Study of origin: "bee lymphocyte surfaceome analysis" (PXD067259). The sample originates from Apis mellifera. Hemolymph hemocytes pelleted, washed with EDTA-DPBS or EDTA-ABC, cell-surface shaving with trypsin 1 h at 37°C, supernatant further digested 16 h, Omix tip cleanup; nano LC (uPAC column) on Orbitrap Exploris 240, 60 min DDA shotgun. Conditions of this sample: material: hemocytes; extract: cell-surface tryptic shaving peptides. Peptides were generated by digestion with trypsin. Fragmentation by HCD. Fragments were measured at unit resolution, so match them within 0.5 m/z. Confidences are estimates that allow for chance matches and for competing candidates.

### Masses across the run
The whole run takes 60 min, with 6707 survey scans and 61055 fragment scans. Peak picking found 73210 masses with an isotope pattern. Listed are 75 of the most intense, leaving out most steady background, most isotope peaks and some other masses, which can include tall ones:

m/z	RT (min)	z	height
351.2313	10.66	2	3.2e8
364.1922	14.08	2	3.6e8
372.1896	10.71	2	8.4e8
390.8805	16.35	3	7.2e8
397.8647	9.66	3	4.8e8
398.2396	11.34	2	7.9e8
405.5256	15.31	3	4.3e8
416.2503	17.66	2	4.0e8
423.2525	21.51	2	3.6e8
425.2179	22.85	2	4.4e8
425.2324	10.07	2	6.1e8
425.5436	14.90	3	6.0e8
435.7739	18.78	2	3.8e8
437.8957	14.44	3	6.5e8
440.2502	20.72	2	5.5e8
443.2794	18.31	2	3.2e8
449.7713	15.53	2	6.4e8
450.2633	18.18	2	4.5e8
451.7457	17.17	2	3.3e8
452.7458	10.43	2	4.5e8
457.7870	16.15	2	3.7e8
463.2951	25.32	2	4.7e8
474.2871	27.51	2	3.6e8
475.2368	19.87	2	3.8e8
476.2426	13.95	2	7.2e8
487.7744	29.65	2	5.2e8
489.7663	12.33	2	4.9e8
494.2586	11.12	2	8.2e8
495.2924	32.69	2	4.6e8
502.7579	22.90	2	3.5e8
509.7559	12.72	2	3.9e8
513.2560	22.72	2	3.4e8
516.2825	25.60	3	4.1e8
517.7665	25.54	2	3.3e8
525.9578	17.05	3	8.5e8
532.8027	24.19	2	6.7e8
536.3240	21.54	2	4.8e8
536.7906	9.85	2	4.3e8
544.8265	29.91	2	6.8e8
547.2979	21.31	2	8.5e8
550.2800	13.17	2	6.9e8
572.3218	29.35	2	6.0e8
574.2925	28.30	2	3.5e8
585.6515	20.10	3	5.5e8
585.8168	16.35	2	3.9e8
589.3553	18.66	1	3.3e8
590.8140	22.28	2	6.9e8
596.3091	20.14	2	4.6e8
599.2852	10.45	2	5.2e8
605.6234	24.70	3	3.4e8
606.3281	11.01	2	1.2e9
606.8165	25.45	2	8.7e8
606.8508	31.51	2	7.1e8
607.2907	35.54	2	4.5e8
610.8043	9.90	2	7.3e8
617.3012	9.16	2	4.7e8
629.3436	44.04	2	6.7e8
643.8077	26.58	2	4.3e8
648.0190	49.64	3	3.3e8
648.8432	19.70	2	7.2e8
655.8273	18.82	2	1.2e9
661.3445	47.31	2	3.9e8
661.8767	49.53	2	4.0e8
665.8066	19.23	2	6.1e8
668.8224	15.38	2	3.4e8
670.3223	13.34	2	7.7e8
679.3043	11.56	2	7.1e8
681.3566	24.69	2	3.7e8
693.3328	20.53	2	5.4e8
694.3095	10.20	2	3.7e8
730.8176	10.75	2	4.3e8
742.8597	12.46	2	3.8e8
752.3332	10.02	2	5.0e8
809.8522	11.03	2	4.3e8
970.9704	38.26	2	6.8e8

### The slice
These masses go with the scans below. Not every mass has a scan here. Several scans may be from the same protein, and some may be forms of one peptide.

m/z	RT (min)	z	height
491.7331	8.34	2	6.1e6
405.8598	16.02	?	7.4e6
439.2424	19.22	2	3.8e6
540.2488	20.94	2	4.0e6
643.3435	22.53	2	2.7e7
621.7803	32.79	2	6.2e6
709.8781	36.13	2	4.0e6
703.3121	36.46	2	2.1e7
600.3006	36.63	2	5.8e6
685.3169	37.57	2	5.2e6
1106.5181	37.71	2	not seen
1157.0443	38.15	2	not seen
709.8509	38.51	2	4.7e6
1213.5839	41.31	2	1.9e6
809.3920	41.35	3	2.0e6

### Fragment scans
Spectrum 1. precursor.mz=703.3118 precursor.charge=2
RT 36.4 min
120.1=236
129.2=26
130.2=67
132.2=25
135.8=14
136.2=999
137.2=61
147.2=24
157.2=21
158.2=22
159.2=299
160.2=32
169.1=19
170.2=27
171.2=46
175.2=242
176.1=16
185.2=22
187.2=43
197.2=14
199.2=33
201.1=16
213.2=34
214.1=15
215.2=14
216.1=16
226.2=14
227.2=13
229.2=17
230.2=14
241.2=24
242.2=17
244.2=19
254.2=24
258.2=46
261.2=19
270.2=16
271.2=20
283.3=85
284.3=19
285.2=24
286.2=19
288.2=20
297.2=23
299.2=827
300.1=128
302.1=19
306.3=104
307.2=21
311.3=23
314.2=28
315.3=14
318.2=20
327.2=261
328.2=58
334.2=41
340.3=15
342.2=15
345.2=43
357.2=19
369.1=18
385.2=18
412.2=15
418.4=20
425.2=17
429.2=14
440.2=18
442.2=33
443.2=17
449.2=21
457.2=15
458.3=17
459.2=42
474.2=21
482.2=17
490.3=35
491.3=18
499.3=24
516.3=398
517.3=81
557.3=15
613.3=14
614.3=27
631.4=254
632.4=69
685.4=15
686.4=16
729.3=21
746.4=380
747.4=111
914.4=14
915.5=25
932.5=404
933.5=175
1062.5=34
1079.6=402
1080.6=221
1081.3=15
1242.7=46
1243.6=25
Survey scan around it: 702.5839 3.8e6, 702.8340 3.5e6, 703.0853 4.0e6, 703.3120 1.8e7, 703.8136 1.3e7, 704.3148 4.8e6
Putative peptide: YYFWDDGNGLR
Confidence: 99%
Annotation: 299.2 a2 | 932.5 y8 | 1079.6 y9 | 516.3 y5 | 746.4 y7 | 159.2 imm. W | 327.2 b2 | 631.4 y6 | 175.2 y1 | 120.1 imm. F | 1080.6 y9 iso1 | 933.5 y8 iso1 | 747.4 y7 iso1 | 517.3 y5 iso1 | 1242.7 y10 | 345.2 y3 | 459.2 y4 | 1062.5 y9-NH3 | 442.2 y4-NH3 | 614.3 y6-NH3 | 915.5 y8-NH3 | 1243.6 y10 iso1 | 499.3 y5-NH3 | 158.2 y1-NH3 | 474.2 b3 | 157.2 y1-H2O | 729.3 y7-NH3 | 288.2 y2

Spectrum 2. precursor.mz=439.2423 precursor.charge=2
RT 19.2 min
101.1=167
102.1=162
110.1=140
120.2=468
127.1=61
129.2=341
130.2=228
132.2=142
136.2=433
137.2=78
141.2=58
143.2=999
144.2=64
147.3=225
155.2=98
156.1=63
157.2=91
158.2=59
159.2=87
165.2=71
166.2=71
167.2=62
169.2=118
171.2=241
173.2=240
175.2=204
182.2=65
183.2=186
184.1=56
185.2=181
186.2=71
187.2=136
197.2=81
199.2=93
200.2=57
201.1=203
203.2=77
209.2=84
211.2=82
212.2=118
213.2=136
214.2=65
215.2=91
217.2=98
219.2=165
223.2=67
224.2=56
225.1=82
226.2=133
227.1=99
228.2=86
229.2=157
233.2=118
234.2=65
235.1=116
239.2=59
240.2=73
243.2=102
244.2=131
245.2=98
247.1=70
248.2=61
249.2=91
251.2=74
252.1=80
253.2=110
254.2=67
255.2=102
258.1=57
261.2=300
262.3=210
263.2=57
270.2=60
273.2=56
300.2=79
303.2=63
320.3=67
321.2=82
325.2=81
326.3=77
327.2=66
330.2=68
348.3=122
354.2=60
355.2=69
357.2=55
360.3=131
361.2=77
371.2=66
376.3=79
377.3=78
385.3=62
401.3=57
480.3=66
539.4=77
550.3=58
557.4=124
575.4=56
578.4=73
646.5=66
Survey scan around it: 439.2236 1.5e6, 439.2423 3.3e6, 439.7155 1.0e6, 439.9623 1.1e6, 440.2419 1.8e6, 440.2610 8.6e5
Putative peptide: GLEAFVNK
Confidence: 90%
Annotation: 143.2 a2 | 120.2 imm. F | 129.2 y1-H2O | 261.2 y2 | 171.2 b2 | 147.3 y1 | 360.3 y3 | 244.2 y2-NH3 | 243.2 y2-H2O | 300.2 b3 | 578.4 y5 | 371.2 b4

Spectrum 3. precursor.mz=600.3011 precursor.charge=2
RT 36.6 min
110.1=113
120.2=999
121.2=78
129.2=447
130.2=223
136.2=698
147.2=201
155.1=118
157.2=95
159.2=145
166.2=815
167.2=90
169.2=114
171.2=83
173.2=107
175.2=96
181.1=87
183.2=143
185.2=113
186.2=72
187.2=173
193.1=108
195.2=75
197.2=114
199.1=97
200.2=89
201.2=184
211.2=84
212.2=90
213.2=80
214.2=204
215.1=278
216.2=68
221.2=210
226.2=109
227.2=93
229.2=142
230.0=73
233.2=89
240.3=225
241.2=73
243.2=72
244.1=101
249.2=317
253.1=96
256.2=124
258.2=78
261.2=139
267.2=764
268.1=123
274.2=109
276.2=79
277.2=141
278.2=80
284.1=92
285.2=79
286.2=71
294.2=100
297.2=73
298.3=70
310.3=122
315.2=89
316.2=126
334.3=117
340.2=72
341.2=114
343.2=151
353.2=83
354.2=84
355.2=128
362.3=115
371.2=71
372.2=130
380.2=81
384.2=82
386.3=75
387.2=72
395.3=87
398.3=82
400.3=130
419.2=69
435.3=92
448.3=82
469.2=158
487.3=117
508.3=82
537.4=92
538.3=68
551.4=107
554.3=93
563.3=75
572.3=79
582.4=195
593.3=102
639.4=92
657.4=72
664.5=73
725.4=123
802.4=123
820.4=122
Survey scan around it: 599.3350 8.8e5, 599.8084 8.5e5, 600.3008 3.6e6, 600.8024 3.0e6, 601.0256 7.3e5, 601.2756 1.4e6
Putative peptide: EKNDLGYLTF
Confidence: 99%
Annotation: 120.2 imm. F | 166.2 y1 | 267.2 y2 | 136.2 imm. Y | 249.2 y2-H2O | 240.3 b2-H2O | 582.4 b5-H2O or y5-H2O | 469.2 b4-H2O | 372.2 b3 | 355.2 b3-NH3 | 802.4 b7-H2O | 820.4 b7 | 487.3 b4 | 639.4 b6-H2O | 354.2 b3-H2O | 380.2 y3 | 572.3 a5 | 258.2 b2 | 657.4 b6

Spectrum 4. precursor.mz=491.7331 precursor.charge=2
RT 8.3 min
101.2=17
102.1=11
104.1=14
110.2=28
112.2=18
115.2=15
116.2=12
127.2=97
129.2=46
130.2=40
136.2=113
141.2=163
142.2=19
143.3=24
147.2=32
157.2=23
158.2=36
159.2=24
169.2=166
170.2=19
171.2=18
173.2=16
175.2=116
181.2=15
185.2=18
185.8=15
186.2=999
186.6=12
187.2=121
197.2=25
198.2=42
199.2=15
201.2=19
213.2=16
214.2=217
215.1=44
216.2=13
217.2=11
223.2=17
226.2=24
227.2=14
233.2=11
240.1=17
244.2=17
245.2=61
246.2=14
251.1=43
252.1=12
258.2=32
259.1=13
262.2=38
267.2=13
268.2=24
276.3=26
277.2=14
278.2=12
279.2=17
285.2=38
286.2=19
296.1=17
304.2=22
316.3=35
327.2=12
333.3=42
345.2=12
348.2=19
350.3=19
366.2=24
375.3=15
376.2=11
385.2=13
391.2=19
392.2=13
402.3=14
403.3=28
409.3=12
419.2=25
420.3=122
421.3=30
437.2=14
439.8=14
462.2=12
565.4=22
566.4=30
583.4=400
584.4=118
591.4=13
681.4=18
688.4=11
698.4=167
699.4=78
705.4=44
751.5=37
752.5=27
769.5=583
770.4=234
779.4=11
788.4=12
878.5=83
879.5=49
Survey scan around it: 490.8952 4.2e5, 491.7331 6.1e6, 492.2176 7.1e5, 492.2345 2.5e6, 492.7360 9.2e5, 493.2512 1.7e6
Putative peptide: NVADYSASR
Confidence: 99%
Annotation: 186.2 a2 | 769.5 y7 | 583.4 y5 | 770.4 y7 iso1 | 214.2 b2 | 698.4 y6 | 420.3 y4 | 584.4 y5 iso1 | 175.2 y1 | 136.2 imm. Y | 699.4 y6 iso1 | 245.2 y2-NH3 | 333.3 y3 | 262.2 y2 | 285.2 b3 | 751.5 y7-H2O | 158.2 y1-NH3 | 316.3 y3-NH3 | 566.4 y5-NH3 | 421.3 y4 iso1 | 403.3 y4-NH3 | 197.2 b2-NH3 | 268.2 b3-NH3 | 157.2 y1-H2O | 565.4 y5-H2O

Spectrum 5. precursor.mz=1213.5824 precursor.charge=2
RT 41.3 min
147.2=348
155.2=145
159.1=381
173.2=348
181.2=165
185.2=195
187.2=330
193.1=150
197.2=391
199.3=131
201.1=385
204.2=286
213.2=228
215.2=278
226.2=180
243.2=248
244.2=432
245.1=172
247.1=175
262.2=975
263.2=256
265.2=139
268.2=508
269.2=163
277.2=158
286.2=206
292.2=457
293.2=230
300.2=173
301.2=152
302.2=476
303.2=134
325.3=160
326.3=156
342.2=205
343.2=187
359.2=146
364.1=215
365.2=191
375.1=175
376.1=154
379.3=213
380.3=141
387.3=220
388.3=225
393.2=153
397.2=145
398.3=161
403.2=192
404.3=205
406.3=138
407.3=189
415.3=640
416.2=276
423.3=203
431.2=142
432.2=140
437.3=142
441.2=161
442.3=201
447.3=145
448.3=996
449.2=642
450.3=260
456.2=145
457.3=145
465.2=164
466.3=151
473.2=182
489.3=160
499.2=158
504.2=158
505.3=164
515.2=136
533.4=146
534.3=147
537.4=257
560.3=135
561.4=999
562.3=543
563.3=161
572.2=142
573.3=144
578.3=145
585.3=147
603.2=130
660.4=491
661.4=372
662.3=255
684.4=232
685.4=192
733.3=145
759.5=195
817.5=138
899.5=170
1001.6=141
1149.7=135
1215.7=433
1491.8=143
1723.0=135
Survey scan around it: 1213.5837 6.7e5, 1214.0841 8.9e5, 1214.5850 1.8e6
Putative peptide: LTAEYQTENNNFNQVVLWDK
Confidence: 99%
Annotation: 561.4 y4 | 448.3 y3 | 262.2 y2 | 415.3 b4 | 268.2 b3-H2O | 660.4 y5 | 244.2 y2-H2O | 197.2 b2-H2O | 159.1 imm. W | 147.2 y1 | 187.2 a2 | 215.2 b2 | 387.3 a4 | 286.2 b3 | 759.5 y6 | 397.2 b4-H2O | 578.3 b5 | 431.2 y3-NH3 | 1001.6 y8 | 560.3 b5-H2O

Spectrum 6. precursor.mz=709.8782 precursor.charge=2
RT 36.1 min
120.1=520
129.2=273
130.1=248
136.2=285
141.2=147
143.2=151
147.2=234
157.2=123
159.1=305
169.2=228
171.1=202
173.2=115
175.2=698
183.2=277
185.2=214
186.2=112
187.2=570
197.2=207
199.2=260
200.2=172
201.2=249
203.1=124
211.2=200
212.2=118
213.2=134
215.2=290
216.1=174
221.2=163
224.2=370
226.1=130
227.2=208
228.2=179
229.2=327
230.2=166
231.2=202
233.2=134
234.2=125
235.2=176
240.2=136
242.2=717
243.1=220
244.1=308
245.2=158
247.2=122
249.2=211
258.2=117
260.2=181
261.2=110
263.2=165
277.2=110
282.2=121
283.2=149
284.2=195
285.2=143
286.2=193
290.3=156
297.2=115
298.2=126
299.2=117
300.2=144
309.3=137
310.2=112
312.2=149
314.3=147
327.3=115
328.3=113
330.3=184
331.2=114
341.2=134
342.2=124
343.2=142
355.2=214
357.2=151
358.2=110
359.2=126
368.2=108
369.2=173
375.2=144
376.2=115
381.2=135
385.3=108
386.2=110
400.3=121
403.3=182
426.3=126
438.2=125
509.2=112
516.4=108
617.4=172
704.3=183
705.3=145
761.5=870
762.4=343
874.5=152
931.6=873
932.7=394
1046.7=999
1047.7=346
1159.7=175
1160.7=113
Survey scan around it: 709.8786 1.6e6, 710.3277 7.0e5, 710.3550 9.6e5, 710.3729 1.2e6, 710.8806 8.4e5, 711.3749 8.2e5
Putative peptide: ASTIDGLGSTILDR
Confidence: 99%
Annotation: 1046.7 y10 | 931.6 y9 | 761.5 y7 | 242.2 b3-H2O | 175.2 y1 | 932.7 y9 iso1 | 1047.7 y10 iso1 | 762.4 y7 iso1 | 159.1 b2 | 355.2 b4-H2O | 704.3 y6 | 403.3 y3 | 260.2 b3 | 1159.7 y11 | 617.4 y5 | 290.3 y2 | 874.5 y8 | 141.2 b2-H2O | 157.2 y1-H2O | 1160.7 y11 iso1 | 516.4 y4 | 385.3 y3-H2O

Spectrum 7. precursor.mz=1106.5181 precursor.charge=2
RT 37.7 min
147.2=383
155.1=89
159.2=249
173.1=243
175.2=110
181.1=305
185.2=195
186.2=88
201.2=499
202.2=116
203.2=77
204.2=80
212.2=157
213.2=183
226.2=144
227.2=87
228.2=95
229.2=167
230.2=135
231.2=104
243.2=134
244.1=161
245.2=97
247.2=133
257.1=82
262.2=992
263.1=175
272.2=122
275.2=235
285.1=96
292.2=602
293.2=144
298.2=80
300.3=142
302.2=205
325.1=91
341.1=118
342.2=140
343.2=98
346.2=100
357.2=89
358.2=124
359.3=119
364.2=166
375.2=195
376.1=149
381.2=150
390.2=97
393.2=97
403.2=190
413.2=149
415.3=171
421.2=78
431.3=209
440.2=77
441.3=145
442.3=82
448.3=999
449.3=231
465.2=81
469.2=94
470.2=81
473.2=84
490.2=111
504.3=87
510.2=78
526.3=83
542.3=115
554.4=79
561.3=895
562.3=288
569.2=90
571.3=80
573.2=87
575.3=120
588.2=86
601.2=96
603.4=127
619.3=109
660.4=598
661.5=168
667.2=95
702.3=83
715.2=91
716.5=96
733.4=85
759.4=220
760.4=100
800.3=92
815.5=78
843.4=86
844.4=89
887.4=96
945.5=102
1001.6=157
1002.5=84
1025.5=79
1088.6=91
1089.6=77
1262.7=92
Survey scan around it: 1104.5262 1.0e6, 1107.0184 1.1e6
Against scan 5, the neutral mass is about 214.13 Da lighter. The peaks in common include that scan's y1, y2, y3, y4, y5, y6 and y8. Shifted by that mass: scan 5's b4 to 201.2 (b2 here), b5 to 364.2 (b3 here).
Putative peptide: AEYQTENNNFNQVVLWDK
Confidence: 99%
Annotation: 448.3 y3 | 262.2 y2 | 561.3 y4 | 660.4 y5 | 201.2 b2 | 147.2 y1 | 562.3 y4 iso1 | 159.2 imm. W | 173.1 a2 | 449.3 y3 iso1 | 759.4 y6 | 431.3 y3-NH3 | 661.5 y5 iso1 | 364.2 b3 | 1001.6 y8 | 575.3 b5-H2O | 760.4 y6 iso1 | 346.2 b3-H2O | 887.4 y7 | 1262.7 y10 | 1002.5 y8 iso1

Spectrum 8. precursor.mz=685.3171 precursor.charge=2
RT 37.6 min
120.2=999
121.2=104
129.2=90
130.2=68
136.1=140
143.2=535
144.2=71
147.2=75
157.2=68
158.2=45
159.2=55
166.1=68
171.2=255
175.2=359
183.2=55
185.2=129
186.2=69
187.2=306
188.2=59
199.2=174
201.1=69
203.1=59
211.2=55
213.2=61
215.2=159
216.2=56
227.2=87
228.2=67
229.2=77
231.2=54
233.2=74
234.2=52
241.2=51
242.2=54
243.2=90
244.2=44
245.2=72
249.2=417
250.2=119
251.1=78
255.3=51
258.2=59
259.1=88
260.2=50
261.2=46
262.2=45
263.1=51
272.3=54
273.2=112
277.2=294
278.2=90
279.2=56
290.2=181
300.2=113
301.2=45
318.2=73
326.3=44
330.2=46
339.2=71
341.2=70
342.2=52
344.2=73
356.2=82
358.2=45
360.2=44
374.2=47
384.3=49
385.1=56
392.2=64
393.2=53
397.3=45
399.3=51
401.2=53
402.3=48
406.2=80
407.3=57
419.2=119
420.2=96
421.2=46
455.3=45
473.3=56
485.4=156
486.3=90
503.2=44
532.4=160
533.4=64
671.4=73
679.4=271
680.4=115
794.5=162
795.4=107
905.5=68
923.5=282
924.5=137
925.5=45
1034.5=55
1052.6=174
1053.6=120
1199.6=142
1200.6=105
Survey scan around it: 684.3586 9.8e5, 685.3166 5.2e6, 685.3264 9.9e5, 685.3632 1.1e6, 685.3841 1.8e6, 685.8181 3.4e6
Putative peptide: GIFEEDFIEDR
Confidence: 99%
Annotation: 120.2 imm. F | 143.2 a2 | 175.2 y1 | 923.5 y7 | 679.4 y5 | 171.2 b2 | 290.2 y2 or a3 | 1052.6 y8 | 794.5 y6 | 532.4 y4 | 1199.6 y9 | 924.5 y7 iso1 | 1053.6 y8 iso1 | 419.2 y3 | 680.4 y5 iso1 | 300.2 b3-H2O | 273.2 y2-NH3 | 795.4 y6 iso1 | 1200.6 y9 iso1 | 318.2 b3 | 157.2 y1-H2O | 905.5 y7-H2O | 533.4 y4 iso1 | 1034.5 y8-H2O | 272.3 y2-H2O | 401.2 y3-H2O

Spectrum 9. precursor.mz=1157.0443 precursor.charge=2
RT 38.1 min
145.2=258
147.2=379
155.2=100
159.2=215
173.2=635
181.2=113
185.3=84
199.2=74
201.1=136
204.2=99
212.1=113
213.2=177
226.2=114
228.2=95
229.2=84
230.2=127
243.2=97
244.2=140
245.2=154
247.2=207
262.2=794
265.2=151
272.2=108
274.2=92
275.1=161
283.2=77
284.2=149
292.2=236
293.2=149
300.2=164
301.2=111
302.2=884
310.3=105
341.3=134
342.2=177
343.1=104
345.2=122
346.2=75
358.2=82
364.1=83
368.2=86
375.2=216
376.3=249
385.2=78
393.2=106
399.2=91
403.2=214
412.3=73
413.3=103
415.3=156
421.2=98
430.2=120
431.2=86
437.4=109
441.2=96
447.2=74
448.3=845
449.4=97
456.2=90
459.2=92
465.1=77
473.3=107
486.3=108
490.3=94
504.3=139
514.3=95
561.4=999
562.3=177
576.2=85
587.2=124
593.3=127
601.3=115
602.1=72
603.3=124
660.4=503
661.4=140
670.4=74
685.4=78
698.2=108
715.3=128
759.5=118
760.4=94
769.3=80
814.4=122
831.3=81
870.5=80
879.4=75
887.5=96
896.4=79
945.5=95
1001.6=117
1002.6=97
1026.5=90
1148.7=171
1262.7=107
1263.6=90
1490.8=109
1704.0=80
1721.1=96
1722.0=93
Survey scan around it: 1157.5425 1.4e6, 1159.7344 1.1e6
Relative to scan 7, this peptide measures about 101.05 Da heavier. Recurring here: that scan's y2, y3, y4, y5, y6, y7, y8 and y10. Shifted by that mass: that scan's b2 to 302.2 (b3 here), b3 to 465.1 (b4 here).
Putative peptide: TAEYQTENNNFNQVVLWDK
Confidence: 99%
Annotation: 561.4 y4 | 302.2 b3 | 448.3 y3 | 262.2 y2 | 173.2 b2 | 660.4 y5 | 147.2 y1 | 145.2 a2 | 159.2 imm. W | 562.3 y4 iso1 | 1148.7 y9 | 245.2 y2-NH3 | 284.2 b3-H2O | 661.4 y5 iso1 | 244.2 y2-H2O | 593.3 b5 | 430.2 y3-H2O | 759.5 y6 | 1001.6 y8 | 1490.8 y12 | 1262.7 y10 | 155.2 b2-H2O | 449.4 y3 iso1 | 887.5 y7 | 274.2 a3 | 1263.6 y10 iso1 | 576.2 b5-NH3 | 870.5 y7-NH3 | 1704.0 y14-NH3 | 465.1 b4 | 447.2 b4-H2O

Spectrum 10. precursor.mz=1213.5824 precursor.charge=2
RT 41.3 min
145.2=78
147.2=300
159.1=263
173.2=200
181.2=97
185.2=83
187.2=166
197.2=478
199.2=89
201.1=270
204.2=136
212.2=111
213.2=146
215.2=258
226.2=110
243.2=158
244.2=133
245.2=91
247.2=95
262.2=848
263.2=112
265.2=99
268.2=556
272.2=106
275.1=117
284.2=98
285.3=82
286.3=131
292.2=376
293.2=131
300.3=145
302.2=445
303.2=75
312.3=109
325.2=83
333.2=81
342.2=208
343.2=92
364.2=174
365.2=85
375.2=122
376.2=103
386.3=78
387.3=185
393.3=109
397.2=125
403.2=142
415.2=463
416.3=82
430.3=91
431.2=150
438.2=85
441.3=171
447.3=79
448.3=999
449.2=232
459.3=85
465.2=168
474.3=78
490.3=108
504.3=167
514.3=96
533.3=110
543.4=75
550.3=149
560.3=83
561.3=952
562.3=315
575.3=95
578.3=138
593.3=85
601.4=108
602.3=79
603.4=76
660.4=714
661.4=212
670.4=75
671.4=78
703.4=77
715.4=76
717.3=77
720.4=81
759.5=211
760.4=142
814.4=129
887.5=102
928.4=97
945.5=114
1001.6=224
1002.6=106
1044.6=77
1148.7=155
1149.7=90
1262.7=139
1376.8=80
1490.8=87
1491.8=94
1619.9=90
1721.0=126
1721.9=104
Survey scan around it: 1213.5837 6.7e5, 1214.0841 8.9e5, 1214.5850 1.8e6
Same precursor as scan 5 and at about the same time. Shared peaks include scan 5's b5, y1, y2, y3, y4, y5, y6 and y8.
Putative peptide: LTAEYQTENNNFNQVVLWDK
Confidence: 99%
Annotation: 448.3 y3 | 561.3 y4 | 262.2 y2 | 660.4 y5 | 268.2 b3-H2O | 197.2 b2-H2O | 415.2 b4 | 562.3 y4 iso1 | 147.2 y1 | 159.1 imm. W | 215.2 b2 | 449.2 y3 iso1 | 1001.6 y8 | 661.4 y5 iso1 | 759.5 y6 | 387.3 a4 | 187.2 a2 | 1148.7 y9 | 431.2 y3-NH3 | 550.3 a5 | 1262.7 y10 | 578.3 b5 | 286.3 b3 | 1721.0 y14 | 397.2 b4-H2O | 1002.6 y8 iso1 | 1721.9 y14 iso1 | 887.5 y7 | 1491.8 y12 iso1 | 430.3 y3-H2O | 1149.7 y9 iso1 | 1619.9 y13 | 1490.8 y12 | 560.3 b5-H2O | 416.3 b4 iso1 | 1376.8 y11 | 543.4 y4-H2O

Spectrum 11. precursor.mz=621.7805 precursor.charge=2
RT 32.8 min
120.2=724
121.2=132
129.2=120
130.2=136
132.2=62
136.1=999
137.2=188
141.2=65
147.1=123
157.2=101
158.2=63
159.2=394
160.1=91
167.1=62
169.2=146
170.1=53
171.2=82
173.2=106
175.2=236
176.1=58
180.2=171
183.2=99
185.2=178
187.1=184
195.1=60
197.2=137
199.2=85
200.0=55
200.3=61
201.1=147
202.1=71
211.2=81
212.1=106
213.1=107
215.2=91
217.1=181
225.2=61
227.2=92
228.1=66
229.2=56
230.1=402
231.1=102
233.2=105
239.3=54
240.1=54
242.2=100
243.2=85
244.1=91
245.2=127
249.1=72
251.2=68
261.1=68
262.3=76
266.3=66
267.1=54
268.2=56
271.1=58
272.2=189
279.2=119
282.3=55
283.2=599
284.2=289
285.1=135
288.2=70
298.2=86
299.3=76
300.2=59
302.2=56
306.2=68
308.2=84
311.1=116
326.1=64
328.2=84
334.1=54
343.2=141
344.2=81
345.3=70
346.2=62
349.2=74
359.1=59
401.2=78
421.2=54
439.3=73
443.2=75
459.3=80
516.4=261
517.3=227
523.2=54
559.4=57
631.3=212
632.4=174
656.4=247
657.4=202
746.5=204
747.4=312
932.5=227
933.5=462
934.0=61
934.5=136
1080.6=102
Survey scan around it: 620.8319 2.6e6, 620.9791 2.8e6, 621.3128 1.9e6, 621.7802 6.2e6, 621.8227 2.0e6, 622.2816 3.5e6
Relative to scan 1, this peptide measures about 163.06 Da lighter. The peaks in common include scan 1's y1, y2, y3, y4, y5, y6, y7 and y8. Shifted by that mass: that scan's b3 to 311.1 (b2 here).
Putative peptide: YFWDDGNGLR
Confidence: 99%
Annotation: 120.2 imm. F | 283.2 a2 | 159.2 imm. W | 516.4 y5 | 175.2 y1 | 932.5 y8 | 631.3 y6 | 746.5 y7 | 311.1 b2 | 157.2 y1-H2O | 459.3 y4 | 288.2 y2 | 345.3 y3 | 271.1 y2-NH3

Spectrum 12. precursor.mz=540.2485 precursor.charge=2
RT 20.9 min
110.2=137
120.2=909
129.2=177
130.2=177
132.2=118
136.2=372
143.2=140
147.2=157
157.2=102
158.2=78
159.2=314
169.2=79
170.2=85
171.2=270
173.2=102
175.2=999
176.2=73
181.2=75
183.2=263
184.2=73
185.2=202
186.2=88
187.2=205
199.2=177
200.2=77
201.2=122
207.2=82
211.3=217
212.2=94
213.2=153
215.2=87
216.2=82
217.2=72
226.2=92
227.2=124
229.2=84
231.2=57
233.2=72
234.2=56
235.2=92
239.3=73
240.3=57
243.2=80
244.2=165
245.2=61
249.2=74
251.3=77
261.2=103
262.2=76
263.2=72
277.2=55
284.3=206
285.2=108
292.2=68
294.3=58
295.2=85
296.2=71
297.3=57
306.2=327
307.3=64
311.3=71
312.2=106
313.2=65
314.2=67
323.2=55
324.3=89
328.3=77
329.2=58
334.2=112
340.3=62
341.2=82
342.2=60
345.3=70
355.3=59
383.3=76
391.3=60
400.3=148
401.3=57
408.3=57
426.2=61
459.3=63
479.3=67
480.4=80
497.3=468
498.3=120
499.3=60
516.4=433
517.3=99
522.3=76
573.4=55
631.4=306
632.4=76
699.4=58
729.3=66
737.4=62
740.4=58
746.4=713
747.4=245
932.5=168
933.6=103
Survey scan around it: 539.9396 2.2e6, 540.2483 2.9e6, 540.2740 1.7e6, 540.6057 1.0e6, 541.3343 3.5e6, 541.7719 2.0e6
Compared with scan 11, this peptide measures about 163.06 Da lighter. Shared peaks include that scan's y1, y3, y4, y5, y6, y7 and y8.
Putative peptide: FWDDGNGLR
Confidence: 99%
Annotation: 175.2 y1 | 746.4 y7 | 516.4 y5 | 306.2 a2 | 159.2 imm. W | 631.4 y6 | 747.4 y7 iso1 | 932.5 y8 | 334.2 b2 | 933.6 y8 iso1 | 157.2 y1-H2O | 517.3 y5 iso1 | 328.3 y3-NH3 | 632.4 y6 iso1 | 345.3 y3 | 729.3 y7-NH3 | 459.3 y4

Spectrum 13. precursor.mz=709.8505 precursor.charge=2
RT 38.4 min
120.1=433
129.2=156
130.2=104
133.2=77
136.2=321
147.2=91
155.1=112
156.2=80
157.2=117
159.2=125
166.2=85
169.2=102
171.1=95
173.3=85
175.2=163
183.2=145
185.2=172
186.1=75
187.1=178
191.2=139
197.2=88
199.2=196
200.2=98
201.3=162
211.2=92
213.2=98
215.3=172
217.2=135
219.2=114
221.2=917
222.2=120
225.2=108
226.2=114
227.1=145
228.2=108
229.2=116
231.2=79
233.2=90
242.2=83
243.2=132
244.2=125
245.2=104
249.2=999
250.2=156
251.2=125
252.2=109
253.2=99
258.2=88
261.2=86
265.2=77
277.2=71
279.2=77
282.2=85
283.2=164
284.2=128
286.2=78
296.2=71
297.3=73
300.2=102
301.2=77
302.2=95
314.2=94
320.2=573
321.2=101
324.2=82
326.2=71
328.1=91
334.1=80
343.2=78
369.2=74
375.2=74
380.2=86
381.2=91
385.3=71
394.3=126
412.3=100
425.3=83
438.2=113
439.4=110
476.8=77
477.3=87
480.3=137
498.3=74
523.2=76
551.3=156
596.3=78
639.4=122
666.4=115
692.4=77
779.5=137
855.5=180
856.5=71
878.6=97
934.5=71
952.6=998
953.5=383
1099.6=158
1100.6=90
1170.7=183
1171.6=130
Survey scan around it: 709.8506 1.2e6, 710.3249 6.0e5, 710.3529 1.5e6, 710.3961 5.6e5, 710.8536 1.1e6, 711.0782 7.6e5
Putative peptide: TFAFPSEYTSLR
Confidence: 99%
Annotation: 249.2 b2 | 952.6 y8 | 221.2 a2 | 320.2 b3 | 120.1 imm. F | 953.5 y8 iso1 | 136.2 imm. Y | 1170.7 y10 | 855.5 y7 | 175.2 y1 | 1099.6 y9 | 1171.6 y10 iso1 | 639.4 y5 | 157.2 y1-H2O | 302.2 b3-H2O | 1100.6 y9 iso1 | 231.2 b2-H2O | 476.8 y8^2 | 375.2 y3 | 856.5 y7 iso1 | 934.5 y8-H2O

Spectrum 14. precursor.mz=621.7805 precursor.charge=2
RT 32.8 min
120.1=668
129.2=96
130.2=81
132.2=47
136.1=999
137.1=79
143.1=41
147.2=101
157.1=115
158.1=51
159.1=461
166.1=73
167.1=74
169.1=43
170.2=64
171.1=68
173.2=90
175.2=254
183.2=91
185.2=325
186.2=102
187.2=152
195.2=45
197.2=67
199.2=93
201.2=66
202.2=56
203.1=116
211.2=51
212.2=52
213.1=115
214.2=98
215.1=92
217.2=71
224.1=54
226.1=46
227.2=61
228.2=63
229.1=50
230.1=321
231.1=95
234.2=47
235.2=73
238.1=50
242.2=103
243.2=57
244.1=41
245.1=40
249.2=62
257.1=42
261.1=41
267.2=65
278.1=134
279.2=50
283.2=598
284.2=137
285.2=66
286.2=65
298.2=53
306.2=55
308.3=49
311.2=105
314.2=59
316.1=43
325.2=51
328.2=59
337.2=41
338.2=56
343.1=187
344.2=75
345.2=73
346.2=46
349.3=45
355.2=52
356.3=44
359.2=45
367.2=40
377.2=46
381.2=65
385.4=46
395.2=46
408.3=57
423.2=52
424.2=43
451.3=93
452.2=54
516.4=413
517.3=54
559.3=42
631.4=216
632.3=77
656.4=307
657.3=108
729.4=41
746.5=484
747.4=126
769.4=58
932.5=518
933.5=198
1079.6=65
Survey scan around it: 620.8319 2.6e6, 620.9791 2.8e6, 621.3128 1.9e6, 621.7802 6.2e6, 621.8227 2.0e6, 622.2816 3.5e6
The same precursor as scan 11 and at about the same time. Recurring here: scan 11's b2, y1, y5, y6, y7 and y8.
Putative peptide: YFWDDGNGLR
Confidence: 99%
Annotation: 120.1 imm. F | 283.2 a2 | 932.5 y8 | 746.5 y7 | 159.1 imm. W | 516.4 y5 | 175.2 y1 | 631.4 y6 | 933.5 y8 iso1 | 747.4 y7 iso1 | 157.1 y1-H2O | 311.2 b2 | 632.3 y6 iso1 | 1079.6 y9 | 517.3 y5 iso1 | 729.4 y7-NH3

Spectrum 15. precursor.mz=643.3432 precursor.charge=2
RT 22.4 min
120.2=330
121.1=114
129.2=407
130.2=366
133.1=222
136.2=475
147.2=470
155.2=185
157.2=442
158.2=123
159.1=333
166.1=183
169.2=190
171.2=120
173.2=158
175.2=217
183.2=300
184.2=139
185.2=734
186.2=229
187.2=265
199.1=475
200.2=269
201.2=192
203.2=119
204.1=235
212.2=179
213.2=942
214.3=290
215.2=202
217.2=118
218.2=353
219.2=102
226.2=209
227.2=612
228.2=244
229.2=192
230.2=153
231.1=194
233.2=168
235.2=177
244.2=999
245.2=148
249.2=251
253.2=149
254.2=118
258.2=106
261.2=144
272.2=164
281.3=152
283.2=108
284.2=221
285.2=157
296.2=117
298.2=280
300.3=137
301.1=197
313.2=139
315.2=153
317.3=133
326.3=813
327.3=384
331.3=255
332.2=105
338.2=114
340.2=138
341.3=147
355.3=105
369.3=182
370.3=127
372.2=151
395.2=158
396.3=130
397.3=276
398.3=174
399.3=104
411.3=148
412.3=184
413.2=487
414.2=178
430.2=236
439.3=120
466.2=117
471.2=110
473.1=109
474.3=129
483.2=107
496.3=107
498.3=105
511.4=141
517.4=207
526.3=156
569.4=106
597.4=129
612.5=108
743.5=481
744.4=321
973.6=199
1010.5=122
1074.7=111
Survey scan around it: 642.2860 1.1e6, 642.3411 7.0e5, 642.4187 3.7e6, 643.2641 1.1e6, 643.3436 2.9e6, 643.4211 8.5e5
Putative peptide: IAQTEPEWIAK
Confidence: 99%
Annotation: 185.2 b2 | 743.5 y6 | 147.2 y1 | 157.2 a2 | 129.2 y1-H2O | 218.2 y2 | 159.1 imm. W | 397.3 b4-NH3 | 331.3 y3 | 517.4 y4 | 973.6 y8 | 526.3 b5-NH3 | 313.2 b3 | 296.2 b3-NH3

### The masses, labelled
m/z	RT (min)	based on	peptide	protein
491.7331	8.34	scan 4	NVADYSASR	Signal peptidase complex subunit 3 (A0A7M7G8Y9)
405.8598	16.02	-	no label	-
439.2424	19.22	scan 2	GLEAFVNK	Sorting nexin-3 (A0A7M7R508)
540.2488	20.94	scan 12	FWDDGNGLR	Signal peptidase complex subunit 3 (A0A7M7G8Y9)
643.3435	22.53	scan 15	IAQTEPEWIAK	COP9 signalosome complex subunit 4 (A0A7M7GSK6)
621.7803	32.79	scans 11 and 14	YFWDDGNGLR	Signal peptidase complex subunit 3 (A0A7M7G8Y9)
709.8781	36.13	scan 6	ASTIDGLGSTILDR	COP9 signalosome complex subunit 4 (A0A7M7GSK6)
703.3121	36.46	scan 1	YYFWDDGNGLR	Signal peptidase complex subunit 3 (A0A7M7G8Y9)
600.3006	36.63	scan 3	EKNDLGYLTF	Signal peptidase complex subunit 3 (A0A7M7G8Y9)
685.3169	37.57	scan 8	GIFEEDFIEDR	Sorting nexin-3 (A0A7M7R508)
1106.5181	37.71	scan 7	AEYQTENNNFNQVVLWDK	Signal peptidase complex subunit 3 (A0A7M7G8Y9)
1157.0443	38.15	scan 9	TAEYQTENNNFNQVVLWDK	Signal peptidase complex subunit 3 (A0A7M7G8Y9)
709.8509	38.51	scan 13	TFAFPSEYTSLR	Signal peptidase complex subunit 3 (A0A7M7G8Y9)
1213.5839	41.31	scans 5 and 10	LTAEYQTENNNFNQVVLWDK	Signal peptidase complex subunit 3 (A0A7M7G8Y9)
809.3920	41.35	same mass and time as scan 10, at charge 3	LTAEYQTENNNFNQVVLWDK	Signal peptidase complex subunit 3 (A0A7M7G8Y9)

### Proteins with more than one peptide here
- Scans 1, 3, 4, 5, 7, 9, 10, 11, 12, 13 and 14: 9 peptides of Signal peptidase complex subunit 3 (LOC727074, A0A7M7G8Y9). These scans cover residues 50-68, 89-108, 127-137 and 167-178 of its 179 residues.
- Scans 2 and 8: 2 peptides of Sorting nexin-3 (409132, A0A7M7R508). These scans cover residues 109-119 and 122-129 of its 163 residues.
- Scans 6 and 15: 2 peptides of COP9 signalosome complex subunit 4 (LOC551284, A0A7M7GSK6). These scans cover residues 326-339 and 425-435 of its 443 residues.